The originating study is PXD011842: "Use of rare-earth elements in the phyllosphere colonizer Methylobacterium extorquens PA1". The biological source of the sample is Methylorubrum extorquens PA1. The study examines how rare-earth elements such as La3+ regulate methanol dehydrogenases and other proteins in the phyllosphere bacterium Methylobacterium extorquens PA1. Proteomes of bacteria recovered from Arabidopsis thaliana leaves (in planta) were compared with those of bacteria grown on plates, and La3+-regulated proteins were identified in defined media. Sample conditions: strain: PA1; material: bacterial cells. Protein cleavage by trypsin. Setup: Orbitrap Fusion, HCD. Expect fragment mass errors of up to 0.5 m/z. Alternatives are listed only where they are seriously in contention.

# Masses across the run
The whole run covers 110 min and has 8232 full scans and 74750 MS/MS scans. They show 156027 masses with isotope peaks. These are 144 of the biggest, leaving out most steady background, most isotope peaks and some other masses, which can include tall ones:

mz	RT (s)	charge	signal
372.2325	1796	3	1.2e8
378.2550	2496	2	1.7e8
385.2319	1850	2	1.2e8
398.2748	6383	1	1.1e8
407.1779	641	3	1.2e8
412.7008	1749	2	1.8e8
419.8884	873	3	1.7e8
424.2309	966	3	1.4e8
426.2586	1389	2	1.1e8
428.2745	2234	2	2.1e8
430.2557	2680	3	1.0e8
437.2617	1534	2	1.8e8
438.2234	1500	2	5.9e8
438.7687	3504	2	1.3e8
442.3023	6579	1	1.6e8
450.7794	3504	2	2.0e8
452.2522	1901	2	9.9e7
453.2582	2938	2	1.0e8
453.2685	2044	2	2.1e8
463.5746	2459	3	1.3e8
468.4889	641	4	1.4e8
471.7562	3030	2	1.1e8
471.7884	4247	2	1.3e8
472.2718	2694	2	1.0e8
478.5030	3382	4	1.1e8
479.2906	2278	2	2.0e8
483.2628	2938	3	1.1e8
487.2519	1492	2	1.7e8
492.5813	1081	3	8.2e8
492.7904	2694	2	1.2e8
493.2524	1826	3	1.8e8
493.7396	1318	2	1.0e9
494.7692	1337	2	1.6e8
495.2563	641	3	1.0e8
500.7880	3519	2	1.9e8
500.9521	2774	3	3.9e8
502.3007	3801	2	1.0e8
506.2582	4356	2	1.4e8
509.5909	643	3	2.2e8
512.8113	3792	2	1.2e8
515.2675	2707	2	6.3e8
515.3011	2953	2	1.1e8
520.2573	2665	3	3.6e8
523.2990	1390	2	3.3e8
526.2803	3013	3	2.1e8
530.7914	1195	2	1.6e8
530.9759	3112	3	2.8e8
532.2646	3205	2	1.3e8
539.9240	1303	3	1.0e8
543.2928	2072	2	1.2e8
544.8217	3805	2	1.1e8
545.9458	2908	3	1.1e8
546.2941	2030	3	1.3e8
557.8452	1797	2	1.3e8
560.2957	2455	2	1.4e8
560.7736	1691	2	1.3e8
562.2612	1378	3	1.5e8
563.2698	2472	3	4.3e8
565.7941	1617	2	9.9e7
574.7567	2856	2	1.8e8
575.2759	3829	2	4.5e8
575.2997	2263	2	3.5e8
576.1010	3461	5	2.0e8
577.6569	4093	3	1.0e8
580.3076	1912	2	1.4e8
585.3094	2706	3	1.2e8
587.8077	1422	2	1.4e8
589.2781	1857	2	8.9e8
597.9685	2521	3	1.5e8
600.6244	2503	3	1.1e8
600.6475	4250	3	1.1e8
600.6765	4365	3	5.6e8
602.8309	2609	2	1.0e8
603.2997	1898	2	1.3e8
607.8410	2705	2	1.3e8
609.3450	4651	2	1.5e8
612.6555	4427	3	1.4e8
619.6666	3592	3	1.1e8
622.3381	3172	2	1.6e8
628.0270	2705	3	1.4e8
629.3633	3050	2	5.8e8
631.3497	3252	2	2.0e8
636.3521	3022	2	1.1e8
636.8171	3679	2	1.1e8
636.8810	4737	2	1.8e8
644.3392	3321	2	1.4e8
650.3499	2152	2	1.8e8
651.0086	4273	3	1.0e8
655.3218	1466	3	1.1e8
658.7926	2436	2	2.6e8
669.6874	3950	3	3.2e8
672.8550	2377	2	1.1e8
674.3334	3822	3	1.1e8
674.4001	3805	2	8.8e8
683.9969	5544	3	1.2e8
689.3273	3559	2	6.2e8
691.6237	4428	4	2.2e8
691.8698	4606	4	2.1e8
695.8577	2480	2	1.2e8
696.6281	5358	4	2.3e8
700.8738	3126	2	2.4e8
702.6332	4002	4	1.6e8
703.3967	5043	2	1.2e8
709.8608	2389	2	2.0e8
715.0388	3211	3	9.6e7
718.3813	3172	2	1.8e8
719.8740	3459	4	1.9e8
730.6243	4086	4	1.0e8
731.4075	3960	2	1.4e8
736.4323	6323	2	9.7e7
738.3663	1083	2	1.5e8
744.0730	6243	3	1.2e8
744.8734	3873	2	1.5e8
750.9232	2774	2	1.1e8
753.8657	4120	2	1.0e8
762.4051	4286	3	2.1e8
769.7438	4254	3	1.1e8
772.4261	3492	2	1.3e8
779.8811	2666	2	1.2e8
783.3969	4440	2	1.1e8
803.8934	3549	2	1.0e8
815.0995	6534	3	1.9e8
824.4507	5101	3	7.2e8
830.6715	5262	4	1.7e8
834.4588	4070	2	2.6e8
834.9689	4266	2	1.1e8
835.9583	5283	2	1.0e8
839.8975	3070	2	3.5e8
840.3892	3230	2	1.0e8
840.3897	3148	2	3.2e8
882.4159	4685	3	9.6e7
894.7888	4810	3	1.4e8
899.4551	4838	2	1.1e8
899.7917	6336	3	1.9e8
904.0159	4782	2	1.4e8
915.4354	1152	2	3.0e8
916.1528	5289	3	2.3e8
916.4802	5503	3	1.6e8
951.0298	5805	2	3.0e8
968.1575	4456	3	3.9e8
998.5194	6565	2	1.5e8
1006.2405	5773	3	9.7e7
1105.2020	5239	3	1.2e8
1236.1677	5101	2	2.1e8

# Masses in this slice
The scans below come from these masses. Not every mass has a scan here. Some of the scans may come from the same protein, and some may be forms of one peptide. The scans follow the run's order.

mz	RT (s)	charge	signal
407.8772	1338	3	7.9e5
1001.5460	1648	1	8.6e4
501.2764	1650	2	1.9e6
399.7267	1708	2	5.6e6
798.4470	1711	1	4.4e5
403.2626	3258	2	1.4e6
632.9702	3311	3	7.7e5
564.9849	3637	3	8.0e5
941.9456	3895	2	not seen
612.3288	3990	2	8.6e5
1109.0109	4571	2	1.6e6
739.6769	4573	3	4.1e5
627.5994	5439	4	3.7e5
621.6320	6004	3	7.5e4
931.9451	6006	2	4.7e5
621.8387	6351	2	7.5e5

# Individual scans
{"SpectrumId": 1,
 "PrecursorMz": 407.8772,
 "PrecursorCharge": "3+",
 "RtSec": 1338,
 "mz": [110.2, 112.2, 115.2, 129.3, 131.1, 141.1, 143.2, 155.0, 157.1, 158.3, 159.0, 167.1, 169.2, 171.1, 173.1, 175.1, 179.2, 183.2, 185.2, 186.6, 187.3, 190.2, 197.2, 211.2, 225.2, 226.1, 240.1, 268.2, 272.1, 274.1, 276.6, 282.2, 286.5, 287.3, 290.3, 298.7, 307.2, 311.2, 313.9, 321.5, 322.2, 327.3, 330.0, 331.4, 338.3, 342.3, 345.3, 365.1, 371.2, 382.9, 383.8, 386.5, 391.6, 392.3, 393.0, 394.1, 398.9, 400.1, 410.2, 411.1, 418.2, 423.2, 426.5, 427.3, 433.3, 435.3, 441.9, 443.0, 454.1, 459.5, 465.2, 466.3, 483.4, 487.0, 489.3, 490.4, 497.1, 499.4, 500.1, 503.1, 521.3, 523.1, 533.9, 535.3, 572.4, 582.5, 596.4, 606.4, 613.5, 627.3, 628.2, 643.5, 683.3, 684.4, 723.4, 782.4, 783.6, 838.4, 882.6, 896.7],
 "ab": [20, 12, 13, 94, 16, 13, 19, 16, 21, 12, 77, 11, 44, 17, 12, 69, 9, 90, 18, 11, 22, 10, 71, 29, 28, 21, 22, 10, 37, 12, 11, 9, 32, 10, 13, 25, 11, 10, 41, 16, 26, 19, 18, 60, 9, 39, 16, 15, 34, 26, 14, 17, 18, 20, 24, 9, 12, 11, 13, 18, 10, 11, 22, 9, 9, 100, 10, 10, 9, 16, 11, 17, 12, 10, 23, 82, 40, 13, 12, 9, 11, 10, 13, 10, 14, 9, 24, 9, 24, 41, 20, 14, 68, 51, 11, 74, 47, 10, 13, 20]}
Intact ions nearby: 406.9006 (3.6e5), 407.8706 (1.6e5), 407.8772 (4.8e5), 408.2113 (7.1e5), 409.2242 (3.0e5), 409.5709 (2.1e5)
Call: TGAPIVGC[Carbamidomethyl]GPHR
Confidence: confident, 99%
Protein: Beta-lactamase domain protein (Mchl_3127, B7KS80, Methylorubrum extorquens)
Marked peaks:
  175.1 y1
  466.3 y4
  313.9 y5++
  683.3 y6
  342.3 y6++
  782.4 y7
  497.1 y9++
  159.0 b2
  596.4 b7
  298.7 b7++
  141.1 b2-H2O
  110.2 immonium H
  783.6 y7 13C

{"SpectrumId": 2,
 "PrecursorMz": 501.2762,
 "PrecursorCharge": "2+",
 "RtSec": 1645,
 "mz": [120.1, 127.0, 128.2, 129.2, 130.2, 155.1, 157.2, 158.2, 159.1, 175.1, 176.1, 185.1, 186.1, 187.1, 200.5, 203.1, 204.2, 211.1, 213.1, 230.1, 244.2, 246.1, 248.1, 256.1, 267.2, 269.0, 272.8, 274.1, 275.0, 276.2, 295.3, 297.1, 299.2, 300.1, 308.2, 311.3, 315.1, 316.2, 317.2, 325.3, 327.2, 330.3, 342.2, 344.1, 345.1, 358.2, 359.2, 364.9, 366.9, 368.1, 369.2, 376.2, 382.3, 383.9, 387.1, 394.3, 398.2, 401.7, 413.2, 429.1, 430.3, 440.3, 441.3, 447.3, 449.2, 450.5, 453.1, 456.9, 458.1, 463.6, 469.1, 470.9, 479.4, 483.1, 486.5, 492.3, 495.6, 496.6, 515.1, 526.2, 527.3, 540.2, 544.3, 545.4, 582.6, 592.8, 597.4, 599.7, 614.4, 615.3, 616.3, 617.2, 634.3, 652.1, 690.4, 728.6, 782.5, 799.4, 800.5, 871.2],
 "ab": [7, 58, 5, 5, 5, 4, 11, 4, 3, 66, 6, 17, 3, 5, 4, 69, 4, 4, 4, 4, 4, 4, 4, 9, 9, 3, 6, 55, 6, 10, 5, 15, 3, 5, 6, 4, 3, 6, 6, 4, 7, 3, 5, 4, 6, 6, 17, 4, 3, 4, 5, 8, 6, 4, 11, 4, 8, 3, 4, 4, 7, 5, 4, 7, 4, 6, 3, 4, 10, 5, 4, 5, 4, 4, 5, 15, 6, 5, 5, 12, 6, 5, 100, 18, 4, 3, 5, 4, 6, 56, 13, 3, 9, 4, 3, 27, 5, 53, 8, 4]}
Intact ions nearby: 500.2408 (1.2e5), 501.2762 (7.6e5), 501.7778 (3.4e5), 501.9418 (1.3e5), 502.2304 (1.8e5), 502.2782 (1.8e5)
Call: AMALAPAQTK
Confidence: confident, 99%
Protein: Gamma-glutamyl phosphate reductase (proA, A9W6Q2, Methylorubrum extorquens)
Marked peaks:
  248.1 y2
  376.2 y3
  447.3 y4
  544.3 y5
  615.3 y6
  728.6 y7
  799.4 y8
  203.1 b2
  274.1 b3
  387.1 b4
  358.2 y3-H2O
  526.2 y5-H2O
  597.4 y6-H2O
  185.1 b2-H2O
  256.1 b3-H2O
  369.2 b4-H2O
  175.1 a2
  246.1 a3
  359.2 a4 or y3-NH3
  492.3 p-H2O++
  545.4 y5 13C
  616.3 y6 13C
  800.5 y8 13C

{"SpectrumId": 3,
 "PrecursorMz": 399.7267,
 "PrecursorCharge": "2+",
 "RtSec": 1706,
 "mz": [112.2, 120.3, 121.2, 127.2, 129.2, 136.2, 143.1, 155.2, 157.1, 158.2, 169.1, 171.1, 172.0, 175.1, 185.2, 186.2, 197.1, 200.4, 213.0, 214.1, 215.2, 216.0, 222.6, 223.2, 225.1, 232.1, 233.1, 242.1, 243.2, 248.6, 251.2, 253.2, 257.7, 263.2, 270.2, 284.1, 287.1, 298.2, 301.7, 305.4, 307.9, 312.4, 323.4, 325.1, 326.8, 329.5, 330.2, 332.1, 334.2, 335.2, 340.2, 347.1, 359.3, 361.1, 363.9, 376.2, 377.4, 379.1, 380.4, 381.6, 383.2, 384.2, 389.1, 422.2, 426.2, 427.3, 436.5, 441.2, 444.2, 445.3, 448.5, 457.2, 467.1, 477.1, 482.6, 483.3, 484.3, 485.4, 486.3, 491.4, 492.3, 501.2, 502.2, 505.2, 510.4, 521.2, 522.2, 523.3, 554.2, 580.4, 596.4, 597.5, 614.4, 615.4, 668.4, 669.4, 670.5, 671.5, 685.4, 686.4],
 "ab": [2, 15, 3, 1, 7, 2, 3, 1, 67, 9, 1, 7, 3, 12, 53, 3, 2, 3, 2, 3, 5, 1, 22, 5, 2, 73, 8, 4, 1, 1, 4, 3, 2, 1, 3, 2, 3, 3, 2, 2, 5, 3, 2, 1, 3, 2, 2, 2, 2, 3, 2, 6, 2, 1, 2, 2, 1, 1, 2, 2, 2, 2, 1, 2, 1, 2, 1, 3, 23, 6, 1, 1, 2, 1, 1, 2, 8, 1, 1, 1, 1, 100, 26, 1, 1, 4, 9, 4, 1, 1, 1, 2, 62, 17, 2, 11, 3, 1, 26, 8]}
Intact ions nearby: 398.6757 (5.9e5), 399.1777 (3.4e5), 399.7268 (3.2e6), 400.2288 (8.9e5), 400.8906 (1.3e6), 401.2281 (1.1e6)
Call: IAIGPDGR
Confidence: confident, 99%
Protein: Exodeoxyribonuclease 7 small subunit (xseB, B7KQR0, Methylorubrum extorquens)
Marked peaks:
  175.1 y1
  232.1 y2
  347.1 y3
  444.2 y4
  222.6 y4++
  501.2 y5
  614.4 y6
  685.4 y7
  185.2 b2
  298.2 b3
  215.2 y2-NH3
  483.3 y5-H2O
  668.4 y7-NH3
  157.1 a2
  270.2 a3
  445.3 y4 13C
  502.2 y5 13C
  615.4 y6 13C
  686.4 y7 13C

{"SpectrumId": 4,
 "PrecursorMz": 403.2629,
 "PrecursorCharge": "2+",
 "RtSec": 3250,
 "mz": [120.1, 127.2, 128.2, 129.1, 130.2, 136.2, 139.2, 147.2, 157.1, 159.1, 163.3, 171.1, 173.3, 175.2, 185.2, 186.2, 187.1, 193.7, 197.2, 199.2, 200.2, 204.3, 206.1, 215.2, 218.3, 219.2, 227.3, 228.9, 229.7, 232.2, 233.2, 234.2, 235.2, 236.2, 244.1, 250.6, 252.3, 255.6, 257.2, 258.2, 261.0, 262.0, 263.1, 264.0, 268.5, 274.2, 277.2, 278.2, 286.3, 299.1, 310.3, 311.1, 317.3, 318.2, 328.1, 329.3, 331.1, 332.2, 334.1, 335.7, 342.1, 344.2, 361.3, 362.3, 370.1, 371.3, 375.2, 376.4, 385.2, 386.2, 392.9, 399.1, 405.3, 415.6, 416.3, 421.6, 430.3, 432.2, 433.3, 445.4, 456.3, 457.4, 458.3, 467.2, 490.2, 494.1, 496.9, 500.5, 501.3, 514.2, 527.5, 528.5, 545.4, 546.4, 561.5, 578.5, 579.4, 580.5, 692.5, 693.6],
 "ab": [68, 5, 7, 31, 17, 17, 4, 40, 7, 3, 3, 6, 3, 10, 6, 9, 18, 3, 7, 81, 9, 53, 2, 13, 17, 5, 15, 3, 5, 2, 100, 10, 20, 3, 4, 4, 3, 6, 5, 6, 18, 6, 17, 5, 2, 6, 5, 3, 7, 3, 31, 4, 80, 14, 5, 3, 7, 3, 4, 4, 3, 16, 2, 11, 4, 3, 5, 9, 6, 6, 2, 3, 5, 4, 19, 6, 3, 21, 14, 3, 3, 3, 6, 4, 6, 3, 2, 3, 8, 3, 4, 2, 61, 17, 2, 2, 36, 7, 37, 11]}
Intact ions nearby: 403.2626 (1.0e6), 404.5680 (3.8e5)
Call: none found

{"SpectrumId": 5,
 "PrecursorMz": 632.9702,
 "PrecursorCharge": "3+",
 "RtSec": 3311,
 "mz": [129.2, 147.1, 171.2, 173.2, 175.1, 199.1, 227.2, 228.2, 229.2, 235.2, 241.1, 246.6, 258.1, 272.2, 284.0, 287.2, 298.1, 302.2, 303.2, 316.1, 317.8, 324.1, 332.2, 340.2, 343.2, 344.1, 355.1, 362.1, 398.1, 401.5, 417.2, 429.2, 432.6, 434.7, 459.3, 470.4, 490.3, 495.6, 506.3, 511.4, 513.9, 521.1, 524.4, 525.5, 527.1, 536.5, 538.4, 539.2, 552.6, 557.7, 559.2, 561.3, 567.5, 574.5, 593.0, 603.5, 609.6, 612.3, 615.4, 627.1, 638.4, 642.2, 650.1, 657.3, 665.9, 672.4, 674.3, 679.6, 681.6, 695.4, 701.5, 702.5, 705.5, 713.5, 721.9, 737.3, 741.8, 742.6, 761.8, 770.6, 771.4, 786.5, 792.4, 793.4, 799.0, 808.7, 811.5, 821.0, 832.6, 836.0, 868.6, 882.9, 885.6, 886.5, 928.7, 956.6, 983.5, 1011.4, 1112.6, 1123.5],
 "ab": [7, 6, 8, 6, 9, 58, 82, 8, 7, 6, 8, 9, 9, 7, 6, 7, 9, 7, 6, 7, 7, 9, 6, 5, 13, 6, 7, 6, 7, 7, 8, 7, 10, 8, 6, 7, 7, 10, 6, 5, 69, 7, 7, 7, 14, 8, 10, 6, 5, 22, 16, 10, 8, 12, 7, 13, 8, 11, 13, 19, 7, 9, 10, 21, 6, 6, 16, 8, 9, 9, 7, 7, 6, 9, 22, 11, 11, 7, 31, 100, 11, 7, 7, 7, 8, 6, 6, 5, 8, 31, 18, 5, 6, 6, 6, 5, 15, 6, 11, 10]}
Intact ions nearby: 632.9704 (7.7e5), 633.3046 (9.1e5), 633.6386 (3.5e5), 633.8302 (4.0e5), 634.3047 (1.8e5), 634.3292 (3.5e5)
Call: ILMPEAMQDGHAADLER
Confidence: confident, 99%
Protein: Sensor protein FixL (KEC54_19275, A0AAX3WC18, Methylorubrum extorquens)
Marked peaks:
  175.1 y1
  417.2 y3
  674.3 y6
  811.5 y7
  868.6 y8
  434.7 y8++
  983.5 y9
  721.9 y13++
  770.6 y14++
  513.9 y14+++
  836.0 y15++
  557.7 y15+++
  227.2 b2
  786.5 b7
  612.3 b11++
  199.1 a2
  603.5 y5 or b11-H2O++
  657.3 y12++ or y6-NH3
  627.1 p-H2O+++

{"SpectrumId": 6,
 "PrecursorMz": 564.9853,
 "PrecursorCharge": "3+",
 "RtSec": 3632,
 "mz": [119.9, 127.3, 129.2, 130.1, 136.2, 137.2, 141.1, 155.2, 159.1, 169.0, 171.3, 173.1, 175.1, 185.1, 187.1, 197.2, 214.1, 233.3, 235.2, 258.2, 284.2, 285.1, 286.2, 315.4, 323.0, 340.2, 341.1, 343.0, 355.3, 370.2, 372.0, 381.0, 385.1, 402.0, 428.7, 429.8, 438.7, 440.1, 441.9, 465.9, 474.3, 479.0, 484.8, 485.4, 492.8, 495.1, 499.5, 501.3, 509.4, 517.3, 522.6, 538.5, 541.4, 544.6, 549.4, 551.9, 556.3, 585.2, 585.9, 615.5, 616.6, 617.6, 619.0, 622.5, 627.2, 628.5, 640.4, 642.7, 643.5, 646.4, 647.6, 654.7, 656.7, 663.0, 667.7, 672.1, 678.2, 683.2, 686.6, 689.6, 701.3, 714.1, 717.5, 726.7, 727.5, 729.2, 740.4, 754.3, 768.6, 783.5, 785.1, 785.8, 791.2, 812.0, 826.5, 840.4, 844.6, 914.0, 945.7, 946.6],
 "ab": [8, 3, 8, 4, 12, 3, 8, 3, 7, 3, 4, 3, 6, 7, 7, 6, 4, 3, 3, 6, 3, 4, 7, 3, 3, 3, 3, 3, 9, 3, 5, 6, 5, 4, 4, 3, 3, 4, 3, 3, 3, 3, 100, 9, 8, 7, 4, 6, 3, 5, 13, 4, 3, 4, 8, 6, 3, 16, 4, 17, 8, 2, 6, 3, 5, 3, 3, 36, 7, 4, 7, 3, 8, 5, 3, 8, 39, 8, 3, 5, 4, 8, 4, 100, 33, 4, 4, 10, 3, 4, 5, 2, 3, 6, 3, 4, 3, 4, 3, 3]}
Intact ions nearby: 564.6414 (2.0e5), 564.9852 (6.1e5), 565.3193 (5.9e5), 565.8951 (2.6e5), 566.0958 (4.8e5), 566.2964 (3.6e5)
Call: AGLPADAIQLVPTRDR
Confidence: confident, 99%
Protein: Gamma-glutamyl phosphate reductase (proA, A9W6Q2, Methylorubrum extorquens)
Marked peaks:
  175.1 y1
  492.8 y8++
  549.4 y9++
  585.2 y10++
  642.7 y11++
  678.2 y12++
  726.7 y13++
  484.8 y13+++
  522.6 y14+++
  129.2 b2
  355.3 b8++
  615.5 b13-H2O++

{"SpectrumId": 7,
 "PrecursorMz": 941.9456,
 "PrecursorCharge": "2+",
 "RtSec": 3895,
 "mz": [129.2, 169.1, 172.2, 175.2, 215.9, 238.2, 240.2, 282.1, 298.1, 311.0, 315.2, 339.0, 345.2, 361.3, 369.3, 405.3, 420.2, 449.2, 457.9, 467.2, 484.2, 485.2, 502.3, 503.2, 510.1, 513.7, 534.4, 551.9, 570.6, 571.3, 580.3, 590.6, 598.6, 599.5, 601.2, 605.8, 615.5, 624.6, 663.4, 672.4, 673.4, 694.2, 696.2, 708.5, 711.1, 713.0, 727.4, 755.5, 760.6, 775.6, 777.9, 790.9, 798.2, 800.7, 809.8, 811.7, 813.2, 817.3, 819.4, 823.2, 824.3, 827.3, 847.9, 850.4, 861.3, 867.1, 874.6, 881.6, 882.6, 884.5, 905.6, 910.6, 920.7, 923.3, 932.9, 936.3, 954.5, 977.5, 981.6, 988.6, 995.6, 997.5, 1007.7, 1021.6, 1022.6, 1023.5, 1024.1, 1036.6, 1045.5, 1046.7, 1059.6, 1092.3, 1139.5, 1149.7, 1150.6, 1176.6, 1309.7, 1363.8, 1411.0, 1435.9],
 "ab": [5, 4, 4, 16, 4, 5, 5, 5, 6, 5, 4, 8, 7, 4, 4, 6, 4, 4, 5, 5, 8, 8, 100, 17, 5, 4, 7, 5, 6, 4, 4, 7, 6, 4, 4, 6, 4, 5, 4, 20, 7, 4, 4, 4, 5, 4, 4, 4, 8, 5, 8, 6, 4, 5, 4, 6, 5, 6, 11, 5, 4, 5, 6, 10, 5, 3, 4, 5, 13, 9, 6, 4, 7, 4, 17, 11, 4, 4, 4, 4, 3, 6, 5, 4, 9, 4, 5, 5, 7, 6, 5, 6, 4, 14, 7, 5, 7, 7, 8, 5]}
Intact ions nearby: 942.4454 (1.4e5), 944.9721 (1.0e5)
Call: VSASQTC[Carbamidomethyl]GC[Carbamidomethyl]LFGIPTER
Confidence: confident, 99%
Protein: Sensor protein FixL (KEC54_19275, A0AAX3WC18, Methylorubrum extorquens)
Marked peaks:
  175.2 y1
  405.3 y3
  502.3 y4
  615.5 y5
  672.4 y6
  819.4 y7
  1149.7 y10
  1309.7 y11
  345.2 b4
  169.1 b2-H2O
  240.2 b3-H2O
  1363.8 b13-H2O
  932.9 p-H2O++
  503.2 y4 13C
  673.4 y6 13C
  1150.6 y10 13C

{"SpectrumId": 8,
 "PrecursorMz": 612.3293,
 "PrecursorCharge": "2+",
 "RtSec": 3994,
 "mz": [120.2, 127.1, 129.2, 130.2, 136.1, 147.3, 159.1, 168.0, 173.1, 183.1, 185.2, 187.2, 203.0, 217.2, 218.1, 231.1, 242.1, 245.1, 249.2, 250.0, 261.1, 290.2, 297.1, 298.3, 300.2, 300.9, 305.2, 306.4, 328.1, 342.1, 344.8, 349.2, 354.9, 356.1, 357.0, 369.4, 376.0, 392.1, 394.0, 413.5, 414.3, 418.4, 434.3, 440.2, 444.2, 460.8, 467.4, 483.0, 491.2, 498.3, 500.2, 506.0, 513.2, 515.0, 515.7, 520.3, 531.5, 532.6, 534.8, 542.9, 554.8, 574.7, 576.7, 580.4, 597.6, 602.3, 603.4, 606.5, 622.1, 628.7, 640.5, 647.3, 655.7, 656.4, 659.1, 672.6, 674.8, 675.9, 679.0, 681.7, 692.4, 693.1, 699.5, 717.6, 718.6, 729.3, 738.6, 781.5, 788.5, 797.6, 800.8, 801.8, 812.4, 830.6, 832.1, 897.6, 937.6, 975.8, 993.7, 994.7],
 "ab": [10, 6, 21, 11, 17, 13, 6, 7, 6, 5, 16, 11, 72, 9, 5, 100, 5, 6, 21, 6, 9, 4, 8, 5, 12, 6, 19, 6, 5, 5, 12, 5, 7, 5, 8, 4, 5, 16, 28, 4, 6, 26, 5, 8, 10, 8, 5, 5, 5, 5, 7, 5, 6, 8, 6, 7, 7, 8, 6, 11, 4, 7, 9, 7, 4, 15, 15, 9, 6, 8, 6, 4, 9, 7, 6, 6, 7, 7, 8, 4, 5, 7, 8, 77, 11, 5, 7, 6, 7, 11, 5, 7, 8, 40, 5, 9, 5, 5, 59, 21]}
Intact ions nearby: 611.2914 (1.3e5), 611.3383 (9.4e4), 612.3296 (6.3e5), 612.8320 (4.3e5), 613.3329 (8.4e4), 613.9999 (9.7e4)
Call: TEYLDAIISAK
Confidence: confident, 99%
Protein: Gamma-glutamyl phosphate reductase (proA, A9W6Q2, Methylorubrum extorquens)
Marked peaks:
  147.3 y1
  305.2 y3
  418.4 y4
  531.5 y5
  602.3 y6
  717.6 y7
  830.6 y8
  993.7 y9
  231.1 b2
  394.0 b3
  129.2 y1-H2O
  699.5 y7-H2O
  788.5 b7-H2O
  203.0 a2
  136.1 immonium Y
  718.6 y7 13C
  994.7 y9 13C

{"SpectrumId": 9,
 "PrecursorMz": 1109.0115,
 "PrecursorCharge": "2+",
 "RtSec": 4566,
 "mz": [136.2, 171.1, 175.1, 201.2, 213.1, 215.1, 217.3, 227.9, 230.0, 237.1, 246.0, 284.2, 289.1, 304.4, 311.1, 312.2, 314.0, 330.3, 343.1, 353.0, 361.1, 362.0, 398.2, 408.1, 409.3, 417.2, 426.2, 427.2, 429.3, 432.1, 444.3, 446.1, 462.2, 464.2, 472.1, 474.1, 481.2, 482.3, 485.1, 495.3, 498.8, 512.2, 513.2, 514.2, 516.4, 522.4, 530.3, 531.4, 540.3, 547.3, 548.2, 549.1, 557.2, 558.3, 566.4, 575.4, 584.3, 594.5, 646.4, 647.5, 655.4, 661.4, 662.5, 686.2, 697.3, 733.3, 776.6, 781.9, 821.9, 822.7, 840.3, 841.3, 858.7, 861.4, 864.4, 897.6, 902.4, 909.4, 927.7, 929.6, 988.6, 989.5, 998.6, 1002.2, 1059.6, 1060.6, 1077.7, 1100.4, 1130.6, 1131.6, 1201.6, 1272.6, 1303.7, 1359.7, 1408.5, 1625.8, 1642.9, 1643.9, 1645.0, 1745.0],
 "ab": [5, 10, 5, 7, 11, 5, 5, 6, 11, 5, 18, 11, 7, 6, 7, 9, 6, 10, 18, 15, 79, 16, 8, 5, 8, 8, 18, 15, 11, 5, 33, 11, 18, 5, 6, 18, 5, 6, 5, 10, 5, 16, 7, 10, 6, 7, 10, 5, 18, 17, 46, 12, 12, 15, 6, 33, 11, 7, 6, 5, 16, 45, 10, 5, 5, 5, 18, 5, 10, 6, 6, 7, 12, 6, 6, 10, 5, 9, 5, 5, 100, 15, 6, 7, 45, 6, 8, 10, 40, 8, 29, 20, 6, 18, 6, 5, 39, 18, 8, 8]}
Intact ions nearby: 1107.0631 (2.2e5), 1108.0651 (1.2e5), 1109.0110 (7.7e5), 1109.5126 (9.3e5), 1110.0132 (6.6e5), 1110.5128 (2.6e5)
Call: MNDLTPDASAAAAPDDLPFER
Confidence: confident, 99%
Protein: Exodeoxyribonuclease 7 small subunit (xseB, B7KQR0, Methylorubrum extorquens)
Marked peaks:
  175.1 y1
  304.4 y2
  548.2 y4
  661.4 y5
  776.6 y6
  988.6 y8
  1059.6 y9
  1130.6 y10
  1201.6 y11
  1272.6 y12
  1359.7 y13
  1642.9 y16
  821.9 y16++
  246.0 b2
  361.1 b3
  474.1 b4
  575.4 b5
  530.3 y4-H2O
  1625.8 y16-NH3
  343.1 b3-H2O
  557.2 b5-H2O
  558.3 b5-NH3
  655.4 b6-NH3
  840.3 b8-H2O
  841.3 b8-NH3
  998.6 b10-H2O
  547.3 a5
  1100.4 p-H2O++
  362.0 b3 13C
  549.1 y4 13C
  662.5 y5 13C
  989.5 y8 13C
  1060.6 y9 13C
  1131.6 y10 13C
  1643.9 y16 13C

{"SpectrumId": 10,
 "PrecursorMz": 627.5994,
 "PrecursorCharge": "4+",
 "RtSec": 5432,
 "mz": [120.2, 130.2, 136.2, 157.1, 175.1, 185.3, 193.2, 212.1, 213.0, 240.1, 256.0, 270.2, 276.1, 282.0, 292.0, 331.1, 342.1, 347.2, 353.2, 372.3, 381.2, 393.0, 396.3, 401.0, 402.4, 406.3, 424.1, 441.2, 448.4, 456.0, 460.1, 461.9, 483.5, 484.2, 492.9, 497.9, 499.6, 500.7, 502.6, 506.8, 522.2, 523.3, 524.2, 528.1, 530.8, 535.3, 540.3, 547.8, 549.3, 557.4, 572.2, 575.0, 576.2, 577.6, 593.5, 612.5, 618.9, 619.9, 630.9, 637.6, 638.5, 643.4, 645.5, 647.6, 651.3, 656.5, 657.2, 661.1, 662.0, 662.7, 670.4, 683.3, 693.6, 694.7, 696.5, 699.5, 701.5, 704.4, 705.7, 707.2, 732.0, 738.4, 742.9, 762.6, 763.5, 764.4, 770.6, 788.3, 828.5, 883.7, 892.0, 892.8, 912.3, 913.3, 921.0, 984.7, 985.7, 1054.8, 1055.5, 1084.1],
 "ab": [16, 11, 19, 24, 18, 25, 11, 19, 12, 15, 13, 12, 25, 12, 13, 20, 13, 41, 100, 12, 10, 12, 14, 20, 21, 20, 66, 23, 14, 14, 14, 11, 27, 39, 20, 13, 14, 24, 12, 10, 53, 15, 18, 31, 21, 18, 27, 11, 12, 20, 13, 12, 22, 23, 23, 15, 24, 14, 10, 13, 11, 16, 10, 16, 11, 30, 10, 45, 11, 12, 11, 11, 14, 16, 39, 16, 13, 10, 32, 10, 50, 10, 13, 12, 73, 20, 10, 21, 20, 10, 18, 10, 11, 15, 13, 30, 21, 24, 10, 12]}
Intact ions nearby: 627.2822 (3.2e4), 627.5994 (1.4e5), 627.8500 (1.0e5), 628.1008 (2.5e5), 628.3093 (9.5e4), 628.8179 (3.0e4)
Call: LAAGDRDIATIVGTVYQGLAPHLR
Confidence: confident, 99%
Protein: Beta-lactamase domain protein (Mchl_3127, B7KS80, Methylorubrum extorquens)
Marked peaks:
  593.5 y5
  763.5 y7
  1054.8 y9
  528.1 y9++
  656.5 y12++
  762.6 y14++
  185.3 b2
  699.5 b7
  984.7 b10
  492.9 b10++
  136.2 immonium Y
  764.4 y7 13C
  985.7 b10 13C

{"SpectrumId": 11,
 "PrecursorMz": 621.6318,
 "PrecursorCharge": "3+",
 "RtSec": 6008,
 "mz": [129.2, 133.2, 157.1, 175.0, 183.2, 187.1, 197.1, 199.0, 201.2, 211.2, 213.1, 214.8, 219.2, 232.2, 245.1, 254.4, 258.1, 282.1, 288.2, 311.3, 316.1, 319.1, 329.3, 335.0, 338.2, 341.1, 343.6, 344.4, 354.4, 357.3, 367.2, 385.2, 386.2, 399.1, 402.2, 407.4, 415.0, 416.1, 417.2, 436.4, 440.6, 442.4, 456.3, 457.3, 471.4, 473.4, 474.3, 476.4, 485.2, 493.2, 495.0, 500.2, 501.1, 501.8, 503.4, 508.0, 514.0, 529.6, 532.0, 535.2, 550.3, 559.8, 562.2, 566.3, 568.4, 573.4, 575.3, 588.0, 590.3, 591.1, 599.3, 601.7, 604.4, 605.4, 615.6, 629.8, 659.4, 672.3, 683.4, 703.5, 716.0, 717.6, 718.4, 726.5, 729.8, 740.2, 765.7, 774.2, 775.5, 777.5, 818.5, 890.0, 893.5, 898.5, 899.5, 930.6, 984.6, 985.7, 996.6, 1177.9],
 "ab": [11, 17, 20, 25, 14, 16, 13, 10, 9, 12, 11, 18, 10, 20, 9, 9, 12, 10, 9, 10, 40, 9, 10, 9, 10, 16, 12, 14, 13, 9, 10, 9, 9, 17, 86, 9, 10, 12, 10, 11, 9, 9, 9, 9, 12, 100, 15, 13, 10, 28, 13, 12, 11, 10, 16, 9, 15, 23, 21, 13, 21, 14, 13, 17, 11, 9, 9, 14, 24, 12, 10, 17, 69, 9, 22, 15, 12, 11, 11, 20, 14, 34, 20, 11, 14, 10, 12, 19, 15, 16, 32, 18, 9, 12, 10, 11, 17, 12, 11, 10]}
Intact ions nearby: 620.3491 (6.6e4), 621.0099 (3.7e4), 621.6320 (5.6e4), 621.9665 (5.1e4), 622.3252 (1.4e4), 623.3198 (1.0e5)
Call: SDLADADDLETLMAGIGR
Confidence: confident, 99%
Protein: Gamma-glutamyl phosphate reductase (proA, A9W6Q2, Methylorubrum extorquens)
Marked peaks:
  232.2 y2
  402.2 y4
  473.4 y5
  604.4 y6
  717.6 y7
  818.5 y8
  316.1 b3
  456.3 y5-NH3
  288.2 a3
  175.0 y1 or a2
  605.4 y6 13C
  718.4 y7 13C

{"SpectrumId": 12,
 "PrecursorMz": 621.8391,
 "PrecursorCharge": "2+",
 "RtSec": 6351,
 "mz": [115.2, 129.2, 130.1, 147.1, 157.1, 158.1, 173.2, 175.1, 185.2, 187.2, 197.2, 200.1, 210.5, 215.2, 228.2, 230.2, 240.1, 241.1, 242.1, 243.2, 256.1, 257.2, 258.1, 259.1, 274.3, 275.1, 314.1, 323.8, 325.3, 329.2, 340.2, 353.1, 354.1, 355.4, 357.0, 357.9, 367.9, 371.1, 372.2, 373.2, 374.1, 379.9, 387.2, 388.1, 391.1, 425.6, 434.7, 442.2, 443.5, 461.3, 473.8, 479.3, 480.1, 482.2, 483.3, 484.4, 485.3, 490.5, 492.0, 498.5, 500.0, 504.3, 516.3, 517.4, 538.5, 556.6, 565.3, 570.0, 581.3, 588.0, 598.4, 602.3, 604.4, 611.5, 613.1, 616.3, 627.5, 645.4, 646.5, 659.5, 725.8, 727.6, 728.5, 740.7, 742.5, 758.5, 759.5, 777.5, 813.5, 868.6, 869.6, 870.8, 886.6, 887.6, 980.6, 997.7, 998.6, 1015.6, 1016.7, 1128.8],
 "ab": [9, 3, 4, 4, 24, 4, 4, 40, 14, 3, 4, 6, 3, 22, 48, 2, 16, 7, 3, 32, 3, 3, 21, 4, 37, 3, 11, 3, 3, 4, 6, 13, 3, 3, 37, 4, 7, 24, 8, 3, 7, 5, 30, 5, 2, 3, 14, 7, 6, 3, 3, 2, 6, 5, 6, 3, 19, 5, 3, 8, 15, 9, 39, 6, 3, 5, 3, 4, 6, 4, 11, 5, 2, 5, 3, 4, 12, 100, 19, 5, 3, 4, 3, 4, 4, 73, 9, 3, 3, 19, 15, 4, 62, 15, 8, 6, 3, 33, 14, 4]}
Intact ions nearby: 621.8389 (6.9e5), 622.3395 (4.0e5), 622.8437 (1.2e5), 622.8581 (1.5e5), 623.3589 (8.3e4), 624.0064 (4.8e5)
Call: [Carbamyl]-ALEQLEEIVR
Confidence: probable, 90%
Protein: Exodeoxyribonuclease 7 small subunit (xseB, B7KQR0, Methylorubrum extorquens)
Marked peaks:
  175.1 y1
  274.3 y2
  387.2 y3
  516.3 y4
  645.4 y5
  758.5 y6
  886.6 y7
  1015.6 y8
  115.2 b1
  228.2 b2
  485.3 b4
  598.4 b5
  157.1 y1-H2O
  257.2 y2-NH3
  627.5 y5-H2O
  868.6 y7-H2O
  434.7 y7-H2O++
  581.3 b5-NH3
  200.1 a2
  329.2 a3
  388.1 y3 13C
  517.4 y4 13C
  646.5 y5 13C
  759.5 y6 13C
  887.6 y7 13C
  1016.7 y8 13C

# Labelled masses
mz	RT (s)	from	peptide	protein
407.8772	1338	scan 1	TGAPIVGC[Carbamidomethyl]GPHR	Beta-lactamase domain protein (B7KS80)
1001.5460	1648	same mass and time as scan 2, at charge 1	AMALAPAQTK	proA
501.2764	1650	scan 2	AMALAPAQTK	proA
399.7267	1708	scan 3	IAIGPDGR	xseB
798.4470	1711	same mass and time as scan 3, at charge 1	IAIGPDGR	xseB
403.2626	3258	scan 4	unlabelled	-
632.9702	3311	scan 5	ILMPEAMQDGHAADLER	Sensor protein FixL (A0AAX3WC18)
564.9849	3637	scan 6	AGLPADAIQLVPTRDR	proA
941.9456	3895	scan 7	VSASQTC[Carbamidomethyl]GC[Carbamidomethyl]LFGIPTER	Sensor protein FixL (A0AAX3WC18)
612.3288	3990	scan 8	TEYLDAIISAK	proA
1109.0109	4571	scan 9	MNDLTPDASAAAAPDDLPFER	xseB
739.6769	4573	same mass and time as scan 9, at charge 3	MNDLTPDASAAAAPDDLPFER	xseB
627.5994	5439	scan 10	LAAGDRDIATIVGTVYQGLAPHLR	Beta-lactamase domain protein (B7KS80)
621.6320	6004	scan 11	SDLADADDLETLMAGIGR	proA
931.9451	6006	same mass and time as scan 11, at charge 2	SDLADADDLETLMAGIGR	proA
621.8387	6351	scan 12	[Carbamyl]-ALEQLEEIVR	xseB

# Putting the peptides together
- Scans 1 and 10: 2 peptides of Beta-lactamase domain protein (Mchl_3127, B7KS80, Methylorubrum extorquens). These scans cover residues 106-117 and 252-275 of its 310 residues.
- Scans 2, 6, 8 and 11: 4 peptides of Gamma-glutamyl phosphate reductase (proA, A9W6Q2, Methylorubrum extorquens). These scans cover residues 8-25, 33-42, 184-199 and 326-336 of its 432 residues.
- Scans 3, 9 and 12: 3 peptides of Exodeoxyribonuclease 7 small subunit (xseB, B7KQR0, Methylorubrum extorquens). These scans cover residues 1-31 and 71-78 of its 88 residues.
- Scans 5 and 7: 2 peptides of Sensor protein FixL (KEC54_19275, A0AAX3WC18, Methylorubrum extorquens). These scans cover residues 47-63 and 198-214 of its 515 residues.